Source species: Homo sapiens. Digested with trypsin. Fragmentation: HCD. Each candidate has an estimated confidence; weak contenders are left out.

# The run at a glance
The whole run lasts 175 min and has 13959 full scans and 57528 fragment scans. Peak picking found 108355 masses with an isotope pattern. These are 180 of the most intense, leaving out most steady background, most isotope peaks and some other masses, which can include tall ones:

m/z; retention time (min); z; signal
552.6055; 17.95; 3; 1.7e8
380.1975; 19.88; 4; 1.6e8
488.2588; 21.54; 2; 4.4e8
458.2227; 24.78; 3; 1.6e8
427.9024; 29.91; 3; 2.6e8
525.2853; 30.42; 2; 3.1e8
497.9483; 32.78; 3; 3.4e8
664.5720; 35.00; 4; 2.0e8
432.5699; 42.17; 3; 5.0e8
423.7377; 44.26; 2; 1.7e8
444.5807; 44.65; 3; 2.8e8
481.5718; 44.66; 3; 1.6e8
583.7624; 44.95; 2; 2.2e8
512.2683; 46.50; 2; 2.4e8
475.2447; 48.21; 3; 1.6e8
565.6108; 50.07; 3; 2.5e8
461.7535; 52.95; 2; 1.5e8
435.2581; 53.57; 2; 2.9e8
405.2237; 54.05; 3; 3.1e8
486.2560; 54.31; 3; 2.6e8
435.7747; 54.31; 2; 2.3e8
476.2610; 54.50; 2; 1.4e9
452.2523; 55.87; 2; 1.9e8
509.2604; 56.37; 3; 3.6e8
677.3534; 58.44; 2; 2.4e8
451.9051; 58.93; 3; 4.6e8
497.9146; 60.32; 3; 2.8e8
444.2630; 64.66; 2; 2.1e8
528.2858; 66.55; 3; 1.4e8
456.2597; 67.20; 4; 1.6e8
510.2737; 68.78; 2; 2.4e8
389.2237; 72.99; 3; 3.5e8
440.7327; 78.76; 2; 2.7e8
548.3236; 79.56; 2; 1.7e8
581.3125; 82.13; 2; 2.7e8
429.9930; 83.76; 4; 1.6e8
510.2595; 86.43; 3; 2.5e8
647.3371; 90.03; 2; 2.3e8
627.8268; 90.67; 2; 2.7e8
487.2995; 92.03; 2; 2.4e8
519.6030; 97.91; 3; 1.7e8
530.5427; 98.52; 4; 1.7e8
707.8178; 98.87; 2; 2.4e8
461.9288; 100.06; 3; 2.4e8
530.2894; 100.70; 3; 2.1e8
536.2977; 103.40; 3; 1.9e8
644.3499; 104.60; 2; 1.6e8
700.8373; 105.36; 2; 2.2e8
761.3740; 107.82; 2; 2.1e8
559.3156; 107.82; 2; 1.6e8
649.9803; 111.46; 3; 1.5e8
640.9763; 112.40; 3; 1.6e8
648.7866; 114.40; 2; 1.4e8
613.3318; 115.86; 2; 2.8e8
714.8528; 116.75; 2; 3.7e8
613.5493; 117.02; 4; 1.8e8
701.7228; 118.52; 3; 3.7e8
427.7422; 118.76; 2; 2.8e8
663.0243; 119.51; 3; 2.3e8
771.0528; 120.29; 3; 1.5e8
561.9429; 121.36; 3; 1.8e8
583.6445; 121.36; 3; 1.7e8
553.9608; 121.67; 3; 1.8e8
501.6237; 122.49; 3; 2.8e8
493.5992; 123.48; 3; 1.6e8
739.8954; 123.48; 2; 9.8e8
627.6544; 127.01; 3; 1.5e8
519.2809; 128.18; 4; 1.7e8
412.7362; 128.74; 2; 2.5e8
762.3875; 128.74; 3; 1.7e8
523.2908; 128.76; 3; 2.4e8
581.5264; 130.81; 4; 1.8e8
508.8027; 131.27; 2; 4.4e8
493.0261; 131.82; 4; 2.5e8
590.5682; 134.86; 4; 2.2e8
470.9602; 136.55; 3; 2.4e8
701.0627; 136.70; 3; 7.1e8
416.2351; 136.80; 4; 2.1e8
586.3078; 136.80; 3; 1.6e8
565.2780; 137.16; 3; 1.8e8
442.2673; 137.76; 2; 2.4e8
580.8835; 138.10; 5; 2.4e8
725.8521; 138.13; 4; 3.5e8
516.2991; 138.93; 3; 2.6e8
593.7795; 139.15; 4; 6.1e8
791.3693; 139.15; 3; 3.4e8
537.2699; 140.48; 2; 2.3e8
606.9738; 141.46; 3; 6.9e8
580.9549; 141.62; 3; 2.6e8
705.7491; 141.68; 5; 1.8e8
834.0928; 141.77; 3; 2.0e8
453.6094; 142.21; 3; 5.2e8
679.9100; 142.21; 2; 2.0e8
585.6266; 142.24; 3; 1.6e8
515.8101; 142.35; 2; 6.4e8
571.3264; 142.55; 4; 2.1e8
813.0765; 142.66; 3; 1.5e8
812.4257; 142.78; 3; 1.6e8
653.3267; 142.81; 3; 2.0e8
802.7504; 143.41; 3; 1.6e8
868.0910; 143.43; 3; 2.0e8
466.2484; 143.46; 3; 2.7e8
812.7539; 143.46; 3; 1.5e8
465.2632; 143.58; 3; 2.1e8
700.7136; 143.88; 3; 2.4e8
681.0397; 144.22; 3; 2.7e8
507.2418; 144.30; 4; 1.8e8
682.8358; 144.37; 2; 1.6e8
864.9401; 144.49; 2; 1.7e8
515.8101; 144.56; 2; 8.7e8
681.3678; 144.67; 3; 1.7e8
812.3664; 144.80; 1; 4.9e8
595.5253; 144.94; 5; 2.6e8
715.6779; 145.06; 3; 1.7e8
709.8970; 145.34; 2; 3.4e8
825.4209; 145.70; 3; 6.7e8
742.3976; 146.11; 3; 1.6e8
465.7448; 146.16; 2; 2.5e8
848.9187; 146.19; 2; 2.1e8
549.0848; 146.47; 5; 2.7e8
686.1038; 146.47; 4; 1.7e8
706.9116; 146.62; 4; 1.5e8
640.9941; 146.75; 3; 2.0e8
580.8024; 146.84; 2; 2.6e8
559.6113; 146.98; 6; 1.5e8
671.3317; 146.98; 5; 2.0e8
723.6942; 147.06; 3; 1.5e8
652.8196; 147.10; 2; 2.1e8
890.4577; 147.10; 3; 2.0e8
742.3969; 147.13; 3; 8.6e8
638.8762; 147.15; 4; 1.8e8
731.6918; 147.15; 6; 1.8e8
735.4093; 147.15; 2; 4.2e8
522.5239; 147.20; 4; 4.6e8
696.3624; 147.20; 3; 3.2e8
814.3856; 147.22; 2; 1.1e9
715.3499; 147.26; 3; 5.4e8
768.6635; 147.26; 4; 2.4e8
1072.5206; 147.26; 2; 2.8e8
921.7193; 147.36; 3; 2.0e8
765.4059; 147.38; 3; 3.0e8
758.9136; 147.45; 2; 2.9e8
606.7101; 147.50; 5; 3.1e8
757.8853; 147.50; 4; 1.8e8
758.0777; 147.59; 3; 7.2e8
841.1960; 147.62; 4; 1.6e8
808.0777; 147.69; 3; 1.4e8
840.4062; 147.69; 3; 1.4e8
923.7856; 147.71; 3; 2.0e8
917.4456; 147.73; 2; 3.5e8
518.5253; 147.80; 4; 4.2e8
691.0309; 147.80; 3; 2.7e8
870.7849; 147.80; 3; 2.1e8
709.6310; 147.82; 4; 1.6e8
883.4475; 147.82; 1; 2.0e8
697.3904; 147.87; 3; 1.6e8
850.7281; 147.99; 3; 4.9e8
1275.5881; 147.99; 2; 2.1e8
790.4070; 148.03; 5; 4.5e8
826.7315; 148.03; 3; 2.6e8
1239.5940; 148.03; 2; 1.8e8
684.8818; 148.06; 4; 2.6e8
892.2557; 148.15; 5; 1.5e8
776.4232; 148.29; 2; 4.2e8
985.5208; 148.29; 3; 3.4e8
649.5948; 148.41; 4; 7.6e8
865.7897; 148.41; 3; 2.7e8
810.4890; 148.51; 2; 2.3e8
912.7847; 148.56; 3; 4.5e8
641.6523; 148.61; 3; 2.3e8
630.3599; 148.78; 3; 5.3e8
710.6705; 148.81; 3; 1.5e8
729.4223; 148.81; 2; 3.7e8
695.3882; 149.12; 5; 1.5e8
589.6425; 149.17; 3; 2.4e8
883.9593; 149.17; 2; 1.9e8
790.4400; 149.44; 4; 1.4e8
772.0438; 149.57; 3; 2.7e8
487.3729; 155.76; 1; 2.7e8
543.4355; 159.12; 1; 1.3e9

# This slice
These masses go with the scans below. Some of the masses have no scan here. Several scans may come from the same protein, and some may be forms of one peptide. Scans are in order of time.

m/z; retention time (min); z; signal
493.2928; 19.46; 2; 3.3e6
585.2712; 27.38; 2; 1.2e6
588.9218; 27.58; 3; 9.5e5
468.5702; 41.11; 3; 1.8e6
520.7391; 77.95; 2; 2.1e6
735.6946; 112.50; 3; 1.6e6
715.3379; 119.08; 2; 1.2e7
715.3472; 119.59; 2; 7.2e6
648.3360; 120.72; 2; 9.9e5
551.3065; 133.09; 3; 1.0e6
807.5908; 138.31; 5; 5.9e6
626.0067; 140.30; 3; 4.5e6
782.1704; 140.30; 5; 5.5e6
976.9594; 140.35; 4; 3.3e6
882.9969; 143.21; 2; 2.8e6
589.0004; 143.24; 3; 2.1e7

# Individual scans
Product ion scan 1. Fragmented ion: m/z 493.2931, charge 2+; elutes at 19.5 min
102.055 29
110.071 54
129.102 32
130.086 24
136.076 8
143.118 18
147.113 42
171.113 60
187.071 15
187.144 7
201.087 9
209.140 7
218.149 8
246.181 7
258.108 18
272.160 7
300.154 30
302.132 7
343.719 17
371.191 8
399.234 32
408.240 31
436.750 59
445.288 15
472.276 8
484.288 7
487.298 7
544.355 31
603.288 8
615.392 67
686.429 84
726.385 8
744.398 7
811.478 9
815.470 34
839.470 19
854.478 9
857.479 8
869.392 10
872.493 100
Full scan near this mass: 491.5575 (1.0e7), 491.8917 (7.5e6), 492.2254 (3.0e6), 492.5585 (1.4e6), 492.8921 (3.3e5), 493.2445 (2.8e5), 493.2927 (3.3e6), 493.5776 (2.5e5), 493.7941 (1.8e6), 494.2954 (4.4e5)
Putative peptide: LGEAAVRAAK, probability 99%
Interpreted peaks:
147.113	y1
218.149	y2
445.288	y4
544.355	y5
615.392	y6
686.429	y7
343.719	y7^2+
815.470	y8
408.240	y8^2+
872.493	y9
436.750	y9^2+
171.113	b2
300.154	b3
371.191	b4
839.470	b9
129.102	y1-18
130.086	y1-17
399.234	y8-18^2+
854.478	y9-18
143.118	a2
272.160	a3
811.478	a9
484.288	p-18^2+
187.071	int(GE)
201.087	int(EA)
258.108	int(GEA)
102.055	immonium E

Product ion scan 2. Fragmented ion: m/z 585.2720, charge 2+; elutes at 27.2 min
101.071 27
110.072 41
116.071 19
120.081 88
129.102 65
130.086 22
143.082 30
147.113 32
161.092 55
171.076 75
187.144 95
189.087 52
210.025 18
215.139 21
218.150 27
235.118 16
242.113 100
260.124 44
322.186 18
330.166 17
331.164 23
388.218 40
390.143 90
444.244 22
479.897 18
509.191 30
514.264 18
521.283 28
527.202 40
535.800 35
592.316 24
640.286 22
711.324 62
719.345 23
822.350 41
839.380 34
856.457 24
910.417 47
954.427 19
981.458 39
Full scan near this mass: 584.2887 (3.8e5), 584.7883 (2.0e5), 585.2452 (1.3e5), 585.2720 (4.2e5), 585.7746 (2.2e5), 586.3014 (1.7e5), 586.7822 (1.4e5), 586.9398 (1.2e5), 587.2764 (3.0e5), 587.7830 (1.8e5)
Putative peptide: TSAAQAIHPGC[Carbamidomethyl]G, probability 99%
Interpreted peaks:
390.143	y4
527.202	y5
640.286	y6
711.324	y7
839.380	y8
910.417	y9
981.458	y10
189.087	b2
260.124	b3
331.164	b4
822.350	y8-17
171.076	b2-18
242.113	b3-18
161.092	a2
143.082	int(AA)
235.118	int(HP)
322.186	int(AIH)
101.071	immonium Q
110.072	immonium H

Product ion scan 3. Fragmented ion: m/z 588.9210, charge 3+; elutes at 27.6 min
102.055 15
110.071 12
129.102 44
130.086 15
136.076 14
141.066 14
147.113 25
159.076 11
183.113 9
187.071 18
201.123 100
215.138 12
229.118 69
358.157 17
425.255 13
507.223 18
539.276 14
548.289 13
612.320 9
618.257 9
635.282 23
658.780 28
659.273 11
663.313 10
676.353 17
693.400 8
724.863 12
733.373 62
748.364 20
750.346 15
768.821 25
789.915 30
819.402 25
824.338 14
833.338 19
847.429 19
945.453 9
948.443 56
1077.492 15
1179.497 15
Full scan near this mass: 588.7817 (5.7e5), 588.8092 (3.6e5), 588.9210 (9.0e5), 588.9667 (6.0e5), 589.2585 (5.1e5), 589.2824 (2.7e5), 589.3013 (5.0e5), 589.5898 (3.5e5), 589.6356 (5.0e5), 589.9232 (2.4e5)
Putative peptide: VEGYHGEDQSDQC[Carbamidomethyl]LK, probability 99%
Interpreted peaks:
147.113	y1
548.289	y4
663.313	y5
750.346	y6
1179.497	y10
658.780	y11^2+
768.821	y13^2+
833.338	y14^2+
229.118	b2
129.102	y1-18
130.086	y1-17
824.338	y14-18^2+
201.123	a2
159.076	int(EG-28)
187.071	int(EG)
102.055	immonium E
110.071	immonium H
136.076	immonium Y

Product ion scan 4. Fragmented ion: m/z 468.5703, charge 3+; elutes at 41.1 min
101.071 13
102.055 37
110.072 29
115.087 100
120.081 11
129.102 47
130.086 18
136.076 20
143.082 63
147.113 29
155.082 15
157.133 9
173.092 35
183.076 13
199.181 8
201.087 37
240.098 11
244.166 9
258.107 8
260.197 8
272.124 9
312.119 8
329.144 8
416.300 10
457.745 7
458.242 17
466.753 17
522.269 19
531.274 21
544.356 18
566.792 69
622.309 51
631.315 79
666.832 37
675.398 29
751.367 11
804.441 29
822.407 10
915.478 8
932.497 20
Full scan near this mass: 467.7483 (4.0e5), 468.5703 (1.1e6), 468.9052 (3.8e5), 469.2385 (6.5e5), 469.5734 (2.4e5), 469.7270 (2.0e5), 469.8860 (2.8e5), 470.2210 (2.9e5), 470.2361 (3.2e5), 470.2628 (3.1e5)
Putative peptide: AAEAEQEMQRIK, probability 99%
Interpreted peaks:
147.113	y1
260.197	y2
416.300	y3
544.356	y4
675.398	y5
804.441	y6
932.497	y7
466.753	y7^2+
531.274	y8^2+
566.792	y9^2+
631.315	y10^2+
666.832	y11^2+
143.082	b2
272.124	b3
129.102	y1-18
130.086	y1-17
915.478	y7-17
457.745	y7-18^2+
458.242	y7-17^2+
522.269	y8-18^2+
622.309	y10-18^2+
115.087	a2
173.092	int(AE-28)
183.076	int(AE-18)
201.087	int(AE)
240.098	int(EQ-18)
258.107	int(EQ)
329.144	int(AEQ)
101.071	immonium Q
102.055	immonium E

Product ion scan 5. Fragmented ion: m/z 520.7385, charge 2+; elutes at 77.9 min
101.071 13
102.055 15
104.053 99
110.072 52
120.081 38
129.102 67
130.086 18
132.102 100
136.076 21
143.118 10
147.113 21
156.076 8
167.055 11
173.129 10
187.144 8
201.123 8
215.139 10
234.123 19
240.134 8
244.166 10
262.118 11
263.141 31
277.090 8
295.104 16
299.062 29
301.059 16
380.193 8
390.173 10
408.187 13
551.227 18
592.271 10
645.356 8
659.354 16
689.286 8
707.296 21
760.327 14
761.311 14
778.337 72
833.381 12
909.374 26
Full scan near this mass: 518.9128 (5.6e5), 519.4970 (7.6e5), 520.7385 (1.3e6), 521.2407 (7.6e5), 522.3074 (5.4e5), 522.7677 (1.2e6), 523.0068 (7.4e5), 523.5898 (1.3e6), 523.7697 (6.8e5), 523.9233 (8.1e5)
Putative peptide: KSFNDDAML, probability 99%
Interpreted peaks:
132.102	y1
263.141	y2
592.271	b5
707.296	b6
778.337	b7
909.374	b8
689.286	b6-18
760.327	b7-18
761.311	b7-17
234.123	int(FN-28)
262.118	int(FN)
104.053	immonium M
120.081	immonium F

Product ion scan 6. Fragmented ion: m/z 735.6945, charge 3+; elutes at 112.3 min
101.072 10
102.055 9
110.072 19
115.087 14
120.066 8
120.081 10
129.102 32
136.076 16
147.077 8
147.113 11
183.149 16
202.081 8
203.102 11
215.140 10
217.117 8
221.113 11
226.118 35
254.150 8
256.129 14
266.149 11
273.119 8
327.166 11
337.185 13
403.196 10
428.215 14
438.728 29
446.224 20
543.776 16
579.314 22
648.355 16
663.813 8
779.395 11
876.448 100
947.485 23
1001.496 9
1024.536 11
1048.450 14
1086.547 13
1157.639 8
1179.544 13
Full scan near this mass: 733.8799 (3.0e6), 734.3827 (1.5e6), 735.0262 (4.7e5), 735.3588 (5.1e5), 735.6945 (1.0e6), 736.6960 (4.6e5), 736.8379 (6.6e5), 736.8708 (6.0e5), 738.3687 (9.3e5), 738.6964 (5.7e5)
Putative peptide: SSVSSQETQGGPLAPMTGTIEK, probability 90%
Interpreted peaks:
147.113	y1
648.355	y6
779.395	y7
876.448	y8
438.728	y8^2+
947.485	y9
579.314	y11^2+
1048.450	b11
129.102	y1-18
256.129	b3-18
147.077	a2
215.140	int(TI)
101.072	immonium Q
102.055	immonium E

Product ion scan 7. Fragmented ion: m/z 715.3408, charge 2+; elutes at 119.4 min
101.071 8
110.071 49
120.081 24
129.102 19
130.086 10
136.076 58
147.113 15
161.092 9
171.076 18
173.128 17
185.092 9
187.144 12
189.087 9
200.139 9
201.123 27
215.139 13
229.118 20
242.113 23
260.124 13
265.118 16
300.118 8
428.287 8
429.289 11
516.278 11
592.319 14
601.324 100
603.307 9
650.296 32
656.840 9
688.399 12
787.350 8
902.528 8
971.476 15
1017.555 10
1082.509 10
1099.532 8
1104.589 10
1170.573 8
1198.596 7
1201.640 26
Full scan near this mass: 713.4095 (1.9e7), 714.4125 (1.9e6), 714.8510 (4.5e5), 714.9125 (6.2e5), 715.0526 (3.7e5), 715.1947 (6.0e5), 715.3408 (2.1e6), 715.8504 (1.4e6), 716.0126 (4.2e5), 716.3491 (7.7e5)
Relative to scan 2, this peptide measures about 260.14 Da heavier. Shared peaks include that scan's b2 and b3. Shifted by that mass: scan 2's y4 to 650.296 (y6 here), y5 to 787.350 (y7 here), y7 to 971.476 (y9 here), y8 to 1099.532 (y10 here), y9 to 1170.573 (y11 here).
Putative peptide: TSAAQAIHPGC[Carbamidomethyl]GFL, probability 90%
Interpreted peaks:
650.296	y6
787.350	y7
971.476	y9
1099.532	y10
1170.573	y11
189.087	b2
260.124	b3
1082.509	y10-17
171.076	b2-18
242.113	b3-18
161.092	a2
101.071	immonium Q
110.071	immonium H
120.081	immonium F

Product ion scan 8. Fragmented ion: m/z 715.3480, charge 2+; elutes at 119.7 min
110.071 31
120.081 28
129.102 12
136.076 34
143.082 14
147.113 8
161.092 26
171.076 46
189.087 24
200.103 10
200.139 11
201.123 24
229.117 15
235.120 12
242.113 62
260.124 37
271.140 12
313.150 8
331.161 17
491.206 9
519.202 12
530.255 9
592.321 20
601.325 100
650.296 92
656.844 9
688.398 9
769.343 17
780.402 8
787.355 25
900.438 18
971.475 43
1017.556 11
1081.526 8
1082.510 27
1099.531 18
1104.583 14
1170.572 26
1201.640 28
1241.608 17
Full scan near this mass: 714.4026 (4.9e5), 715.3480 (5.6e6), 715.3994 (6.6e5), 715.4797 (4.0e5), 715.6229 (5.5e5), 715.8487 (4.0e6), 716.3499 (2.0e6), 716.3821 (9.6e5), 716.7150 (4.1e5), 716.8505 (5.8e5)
The same precursor as scan 7 and at about the same time. Shared peaks include scan 7's b2, b3, y6, y7, y9, y10 and y11.
Putative peptide: TSAAQAIHPGC[Carbamidomethyl]GFL, probability 99%
Interpreted peaks:
650.296	y6
787.355	y7
900.438	y8
971.475	y9
1099.531	y10
1170.572	y11
1241.608	y12
189.087	b2
260.124	b3
331.161	b4
530.255	b6
780.402	b8
1082.510	y10-17
171.076	b2-18
242.113	b3-18
313.150	b4-18
161.092	a2
143.082	int(AA)
200.103	int(AQ)
235.120	int(HP)
271.140	int(AAQ)
519.202	int(PGC[Carbamidomethyl]GF)
110.071	immonium H
120.081	immonium F

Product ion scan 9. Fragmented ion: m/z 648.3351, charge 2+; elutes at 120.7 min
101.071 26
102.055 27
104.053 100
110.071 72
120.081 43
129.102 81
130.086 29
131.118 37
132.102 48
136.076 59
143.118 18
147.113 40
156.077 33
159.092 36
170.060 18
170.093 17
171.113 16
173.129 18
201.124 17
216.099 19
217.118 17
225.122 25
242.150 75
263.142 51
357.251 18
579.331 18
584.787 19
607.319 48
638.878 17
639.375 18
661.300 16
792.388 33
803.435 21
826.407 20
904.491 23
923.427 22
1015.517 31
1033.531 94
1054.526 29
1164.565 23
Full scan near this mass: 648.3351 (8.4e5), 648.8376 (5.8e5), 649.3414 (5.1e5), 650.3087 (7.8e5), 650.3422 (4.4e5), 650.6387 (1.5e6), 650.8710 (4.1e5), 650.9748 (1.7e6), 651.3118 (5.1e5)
Putative peptide: LQVEHPVTEMI, probability 99%
Interpreted peaks:
132.102	y1
263.142	y2
826.407	y7
1054.526	y9
242.150	b2
607.319	b5
803.435	b7
904.491	b8
1033.531	b9
1164.565	b10
225.122	b2-17
1015.517	b9-18
173.129	int(VT-28)
201.124	int(VT)
101.071	immonium Q
102.055	immonium E
104.053	immonium M
110.071	immonium H

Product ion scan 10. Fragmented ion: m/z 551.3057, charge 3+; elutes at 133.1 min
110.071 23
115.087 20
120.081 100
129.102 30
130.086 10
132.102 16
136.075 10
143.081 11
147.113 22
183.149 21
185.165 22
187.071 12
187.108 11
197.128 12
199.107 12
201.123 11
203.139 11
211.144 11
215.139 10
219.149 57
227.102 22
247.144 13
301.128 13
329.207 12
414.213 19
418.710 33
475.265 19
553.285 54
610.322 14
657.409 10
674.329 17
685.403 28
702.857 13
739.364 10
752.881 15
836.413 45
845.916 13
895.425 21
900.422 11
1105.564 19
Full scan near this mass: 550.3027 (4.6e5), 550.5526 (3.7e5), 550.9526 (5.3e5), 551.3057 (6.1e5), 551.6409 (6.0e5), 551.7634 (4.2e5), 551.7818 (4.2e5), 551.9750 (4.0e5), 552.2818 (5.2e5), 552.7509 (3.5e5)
Putative peptide: ELLHPIIPEQSTFK, probability 90%
Interpreted peaks:
147.113	y1
610.322	y5
739.364	y6
836.413	y7
418.710	y7^2+
247.144	b4^2+
129.102	y1-18
130.086	y1-17
475.265	b4-18
685.403	b6-18
215.139	a2
110.071	immonium H
120.081	immonium F

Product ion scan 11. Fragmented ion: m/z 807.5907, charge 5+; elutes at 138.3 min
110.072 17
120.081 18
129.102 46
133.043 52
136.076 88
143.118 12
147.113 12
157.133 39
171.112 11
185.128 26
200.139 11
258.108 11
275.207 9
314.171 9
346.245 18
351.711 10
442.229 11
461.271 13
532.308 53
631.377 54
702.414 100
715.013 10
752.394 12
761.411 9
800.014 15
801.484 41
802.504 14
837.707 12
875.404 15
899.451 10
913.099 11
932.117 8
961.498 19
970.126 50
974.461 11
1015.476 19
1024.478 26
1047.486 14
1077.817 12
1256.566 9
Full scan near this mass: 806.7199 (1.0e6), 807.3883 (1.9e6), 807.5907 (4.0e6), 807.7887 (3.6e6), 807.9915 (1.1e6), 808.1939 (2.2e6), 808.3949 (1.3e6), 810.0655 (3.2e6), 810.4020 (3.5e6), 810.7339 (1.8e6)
Putative peptide: ALEQKPDDAQYYC[Carbamidomethyl]QRAYC[Carbamidomethyl]HILLGNYC[Carbamidomethyl]VAVADAKK isolated at M+2, probability 95%
Interpreted peaks:
147.113	y1
275.207	y2
346.245	y3
461.271	y4
532.308	y5
631.377	y6
702.414	y7
351.711	y7^2+
801.484	y8
761.411	y14^2+
185.128	b2
314.171	b3
442.229	b4
800.014	b19^3+
837.707	b20^3+
875.404	b21^3+
913.099	b22^3+
970.126	b24^3+
1024.478	b25^3+
1077.817	b26^3+
129.102	y1-18
157.133	a2
143.118	int(LG-28)
171.112	int(LG)
200.139	int(AK)
258.108	int(EQ)
110.072	immonium H
133.043	immonium C(cam)
136.076	immonium Y

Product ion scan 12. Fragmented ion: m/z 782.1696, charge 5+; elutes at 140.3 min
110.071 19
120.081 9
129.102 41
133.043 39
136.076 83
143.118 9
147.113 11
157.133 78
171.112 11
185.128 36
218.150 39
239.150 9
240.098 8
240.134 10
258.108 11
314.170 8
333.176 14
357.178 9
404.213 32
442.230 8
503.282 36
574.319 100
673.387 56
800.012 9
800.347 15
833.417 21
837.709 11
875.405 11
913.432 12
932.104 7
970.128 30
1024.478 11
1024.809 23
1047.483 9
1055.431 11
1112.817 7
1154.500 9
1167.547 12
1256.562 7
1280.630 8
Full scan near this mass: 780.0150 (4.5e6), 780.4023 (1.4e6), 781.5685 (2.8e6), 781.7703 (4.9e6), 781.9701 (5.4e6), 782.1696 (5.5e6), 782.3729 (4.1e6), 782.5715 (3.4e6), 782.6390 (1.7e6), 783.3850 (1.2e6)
Putative peptide: ALEQKPDDAQYYC[Carbamidomethyl]QRAYC[Carbamidomethyl]HILLGNYC[Carbamidomethyl]VAVADAK isolated at M+3, probability 55%; alternatively ALEQKPDDAQ[Deamidated]YYC[Carbamidomethyl]QRAYC[Carbamidomethyl]HILLGNYC[Carbamidomethyl]VAVADAK isolated at M+2, probability 20%; alternatively ALEQKPDDAQYYC[Carbamidomethyl]Q[Deamidated]RAYC[Carbamidomethyl]HILLGNYC[Carbamidomethyl]VAVADAK isolated at M+2, probability 20%
Either deamidation, or the instrument picked a heavier isotope.
Interpreted peaks under the best match:
147.113	y1
218.150	y2
333.176	y3
404.213	y4
503.282	y5
574.319	y6
673.387	y7
833.417	y8
1167.547	y11
1280.630	y12
185.128	b2
314.170	b3
442.230	b4
800.012	b19^3+
837.709	b20^3+
875.405	b21^3+
932.104	b23^3+
970.128	b24^3+
1024.478	b25^3+
129.102	y1-18
157.133	a2
143.118	int(LG-28)
171.112	int(LG)
240.098	int(EQ-18)
258.108	int(EQ)
357.178	int(AVAD)
110.071	immonium H
133.043	immonium C(cam)
136.076	immonium Y
800.347	b19^3+ M+1
1024.809	b25^3+ M+1

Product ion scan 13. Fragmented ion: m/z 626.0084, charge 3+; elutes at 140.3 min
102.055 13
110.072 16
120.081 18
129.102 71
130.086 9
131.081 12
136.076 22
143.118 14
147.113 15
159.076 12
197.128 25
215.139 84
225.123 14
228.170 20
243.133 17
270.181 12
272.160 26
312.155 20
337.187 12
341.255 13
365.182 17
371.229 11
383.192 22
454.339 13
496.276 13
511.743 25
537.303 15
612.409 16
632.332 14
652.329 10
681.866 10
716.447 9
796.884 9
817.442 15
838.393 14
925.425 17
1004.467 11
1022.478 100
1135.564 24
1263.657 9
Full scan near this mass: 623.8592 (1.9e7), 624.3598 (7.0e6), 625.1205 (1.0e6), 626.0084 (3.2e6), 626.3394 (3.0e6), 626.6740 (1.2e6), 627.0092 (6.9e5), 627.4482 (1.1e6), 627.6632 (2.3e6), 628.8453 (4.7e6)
Putative peptide: ELSALVKLPSGEDYNLK, probability 99%
Interpreted peaks:
147.113	y1
537.303	y4
652.329	y5
838.393	y7
925.425	y8
1022.478	y9
511.743	y9^2+
1135.564	y10
1263.657	y11
632.332	y11^2+
681.866	y12^2+
817.442	y15^2+
243.133	b2
371.229	b7^2+
129.102	y1-18
130.086	y1-17
1004.467	y9-18
225.123	b2-18
312.155	b3-18
383.192	b4-18
496.276	b5-18
102.055	a1
215.139	a2
131.081	int(SA-28)
159.076	int(SA)
228.170	int(VK)
272.160	int(LSA)
341.255	int(LVK)
454.339	int(LVKL)
136.076	immonium Y

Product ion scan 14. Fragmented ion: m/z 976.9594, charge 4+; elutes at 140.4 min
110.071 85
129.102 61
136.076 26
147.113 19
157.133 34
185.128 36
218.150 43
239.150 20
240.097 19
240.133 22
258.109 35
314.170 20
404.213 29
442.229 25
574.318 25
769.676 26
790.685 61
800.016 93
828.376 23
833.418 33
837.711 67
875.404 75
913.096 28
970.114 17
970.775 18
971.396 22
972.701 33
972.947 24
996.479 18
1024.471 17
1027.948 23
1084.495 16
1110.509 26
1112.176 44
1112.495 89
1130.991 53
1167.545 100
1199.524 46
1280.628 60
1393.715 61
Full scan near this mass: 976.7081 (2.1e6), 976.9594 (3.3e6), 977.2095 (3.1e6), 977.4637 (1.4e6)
Putative peptide: ALEQKPDDAQYYC[Carbamidomethyl]QRAYC[Carbamidomethyl]HILLGNYC[Carbamidomethyl]VAVADAK isolated at M+1, probability 99%
Interpreted peaks:
147.113	y1
218.150	y2
404.213	y4
574.318	y6
833.418	y8
996.479	y9
1167.545	y11
1280.628	y12
1393.715	y13
1112.176	y28^3+
185.128	b2
314.170	b3
442.229	b4
1130.991	b18^2+
1199.524	b19^2+
800.016	b19^3+
837.711	b20^3+
875.404	b21^3+
913.096	b22^3+
970.114	b24^3+
1024.471	b25^3+
129.102	y1-18
157.133	a2
240.097	int(EQ-18)
258.109	int(EQ)
110.071	immonium H
136.076	immonium Y

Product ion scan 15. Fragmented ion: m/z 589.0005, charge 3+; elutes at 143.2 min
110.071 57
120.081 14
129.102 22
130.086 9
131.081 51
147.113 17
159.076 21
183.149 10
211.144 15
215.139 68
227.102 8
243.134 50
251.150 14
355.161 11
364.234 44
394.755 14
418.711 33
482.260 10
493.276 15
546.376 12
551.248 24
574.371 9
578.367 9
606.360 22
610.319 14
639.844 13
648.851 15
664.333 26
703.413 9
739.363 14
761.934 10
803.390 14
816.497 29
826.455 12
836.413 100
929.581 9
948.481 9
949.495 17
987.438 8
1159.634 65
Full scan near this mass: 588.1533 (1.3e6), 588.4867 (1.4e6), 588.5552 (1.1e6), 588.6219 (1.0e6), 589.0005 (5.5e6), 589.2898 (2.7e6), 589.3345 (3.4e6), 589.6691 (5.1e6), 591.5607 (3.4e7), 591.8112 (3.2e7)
Relative to scan 10, the neutral mass is about 113.08 Da heavier. Recurring here: that scan's y1, y5, y6, y7 and y7^2+.
Putative peptide: LELLHPIIPEQSTFK, probability 99%
Interpreted peaks:
147.113	y1
482.260	y4
610.319	y5
739.363	y6
836.413	y7
418.711	y7^2+
949.495	y8
1159.634	y10
648.851	y11^2+
761.934	y13^2+
826.455	y14^2+
243.134	b2
606.360	b5
703.413	b6
816.497	b7
929.581	b8
129.102	y1-18
130.086	y1-17
639.844	y11-18^2+
215.139	a2
578.367	a5
183.149	int(PI-28)
211.144	int(PI)
227.102	int(PE)
251.150	int(LH)
355.161	int(PEQ)
364.234	int(LLH)
493.276	int(ELLH)
110.071	immonium H
120.081	immonium F

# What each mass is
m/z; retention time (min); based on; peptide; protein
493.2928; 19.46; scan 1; LGEAAVRAAK; MCCC1
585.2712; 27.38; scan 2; TSAAQAIHPGC[Carbamidomethyl]G; MCCC1
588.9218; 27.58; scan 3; VEGYHGEDQSDQC[Carbamidomethyl]LK; MCCC1
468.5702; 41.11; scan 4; AAEAEQEMQRIK; NF2
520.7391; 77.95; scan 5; KSFNDDAML; MCCC1
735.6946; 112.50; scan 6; SSVSSQETQGGPLAPMTGTIEK; MCCC1
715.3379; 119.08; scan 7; TSAAQAIHPGC[Carbamidomethyl]GFL; MCCC1
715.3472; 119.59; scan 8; TSAAQAIHPGC[Carbamidomethyl]GFL; MCCC1
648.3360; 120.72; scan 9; LQVEHPVTEMI; MCCC1
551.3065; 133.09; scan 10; ELLHPIIPEQSTFK; SUGT1
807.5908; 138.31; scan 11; ALEQKPDDAQYYC[Carbamidomethyl]QRAYC[Carbamidomethyl]HILLGNYC[Carbamidomethyl]VAVADAKK isolated at M+2; SUGT1
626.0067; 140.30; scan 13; ELSALVKLPSGEDYNLK; SUGT1
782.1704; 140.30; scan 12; ALEQKPDDAQYYC[Carbamidomethyl]QRAYC[Carbamidomethyl]HILLGNYC[Carbamidomethyl]VAVADAK isolated at M+3 (uncertain); SUGT1
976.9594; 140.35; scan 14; ALEQKPDDAQYYC[Carbamidomethyl]QRAYC[Carbamidomethyl]HILLGNYC[Carbamidomethyl]VAVADAK isolated at M+1; SUGT1
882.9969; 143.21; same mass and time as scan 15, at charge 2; LELLHPIIPEQSTFK; SUGT1
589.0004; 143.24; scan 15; LELLHPIIPEQSTFK; SUGT1

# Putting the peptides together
- Scans 1, 2, 3, 5, 6, 7, 8 and 9: 7 peptides of Methylcrotonoyl-CoA carboxylase subunit alpha, mitochondrial (MCCC1, Q96RQ3). These scans cover residues 119-132, 178-192, 237-245, 302-311, 340-350 and 638-659 of its 725 residues.
- Scans 10, 11, 12, 13, 14 and 15: 5 peptides of Protein SGT1 homolog (SUGT1, Q9Y2Z0). These scans cover residues 37-70 and 205-236 of its 365 residues.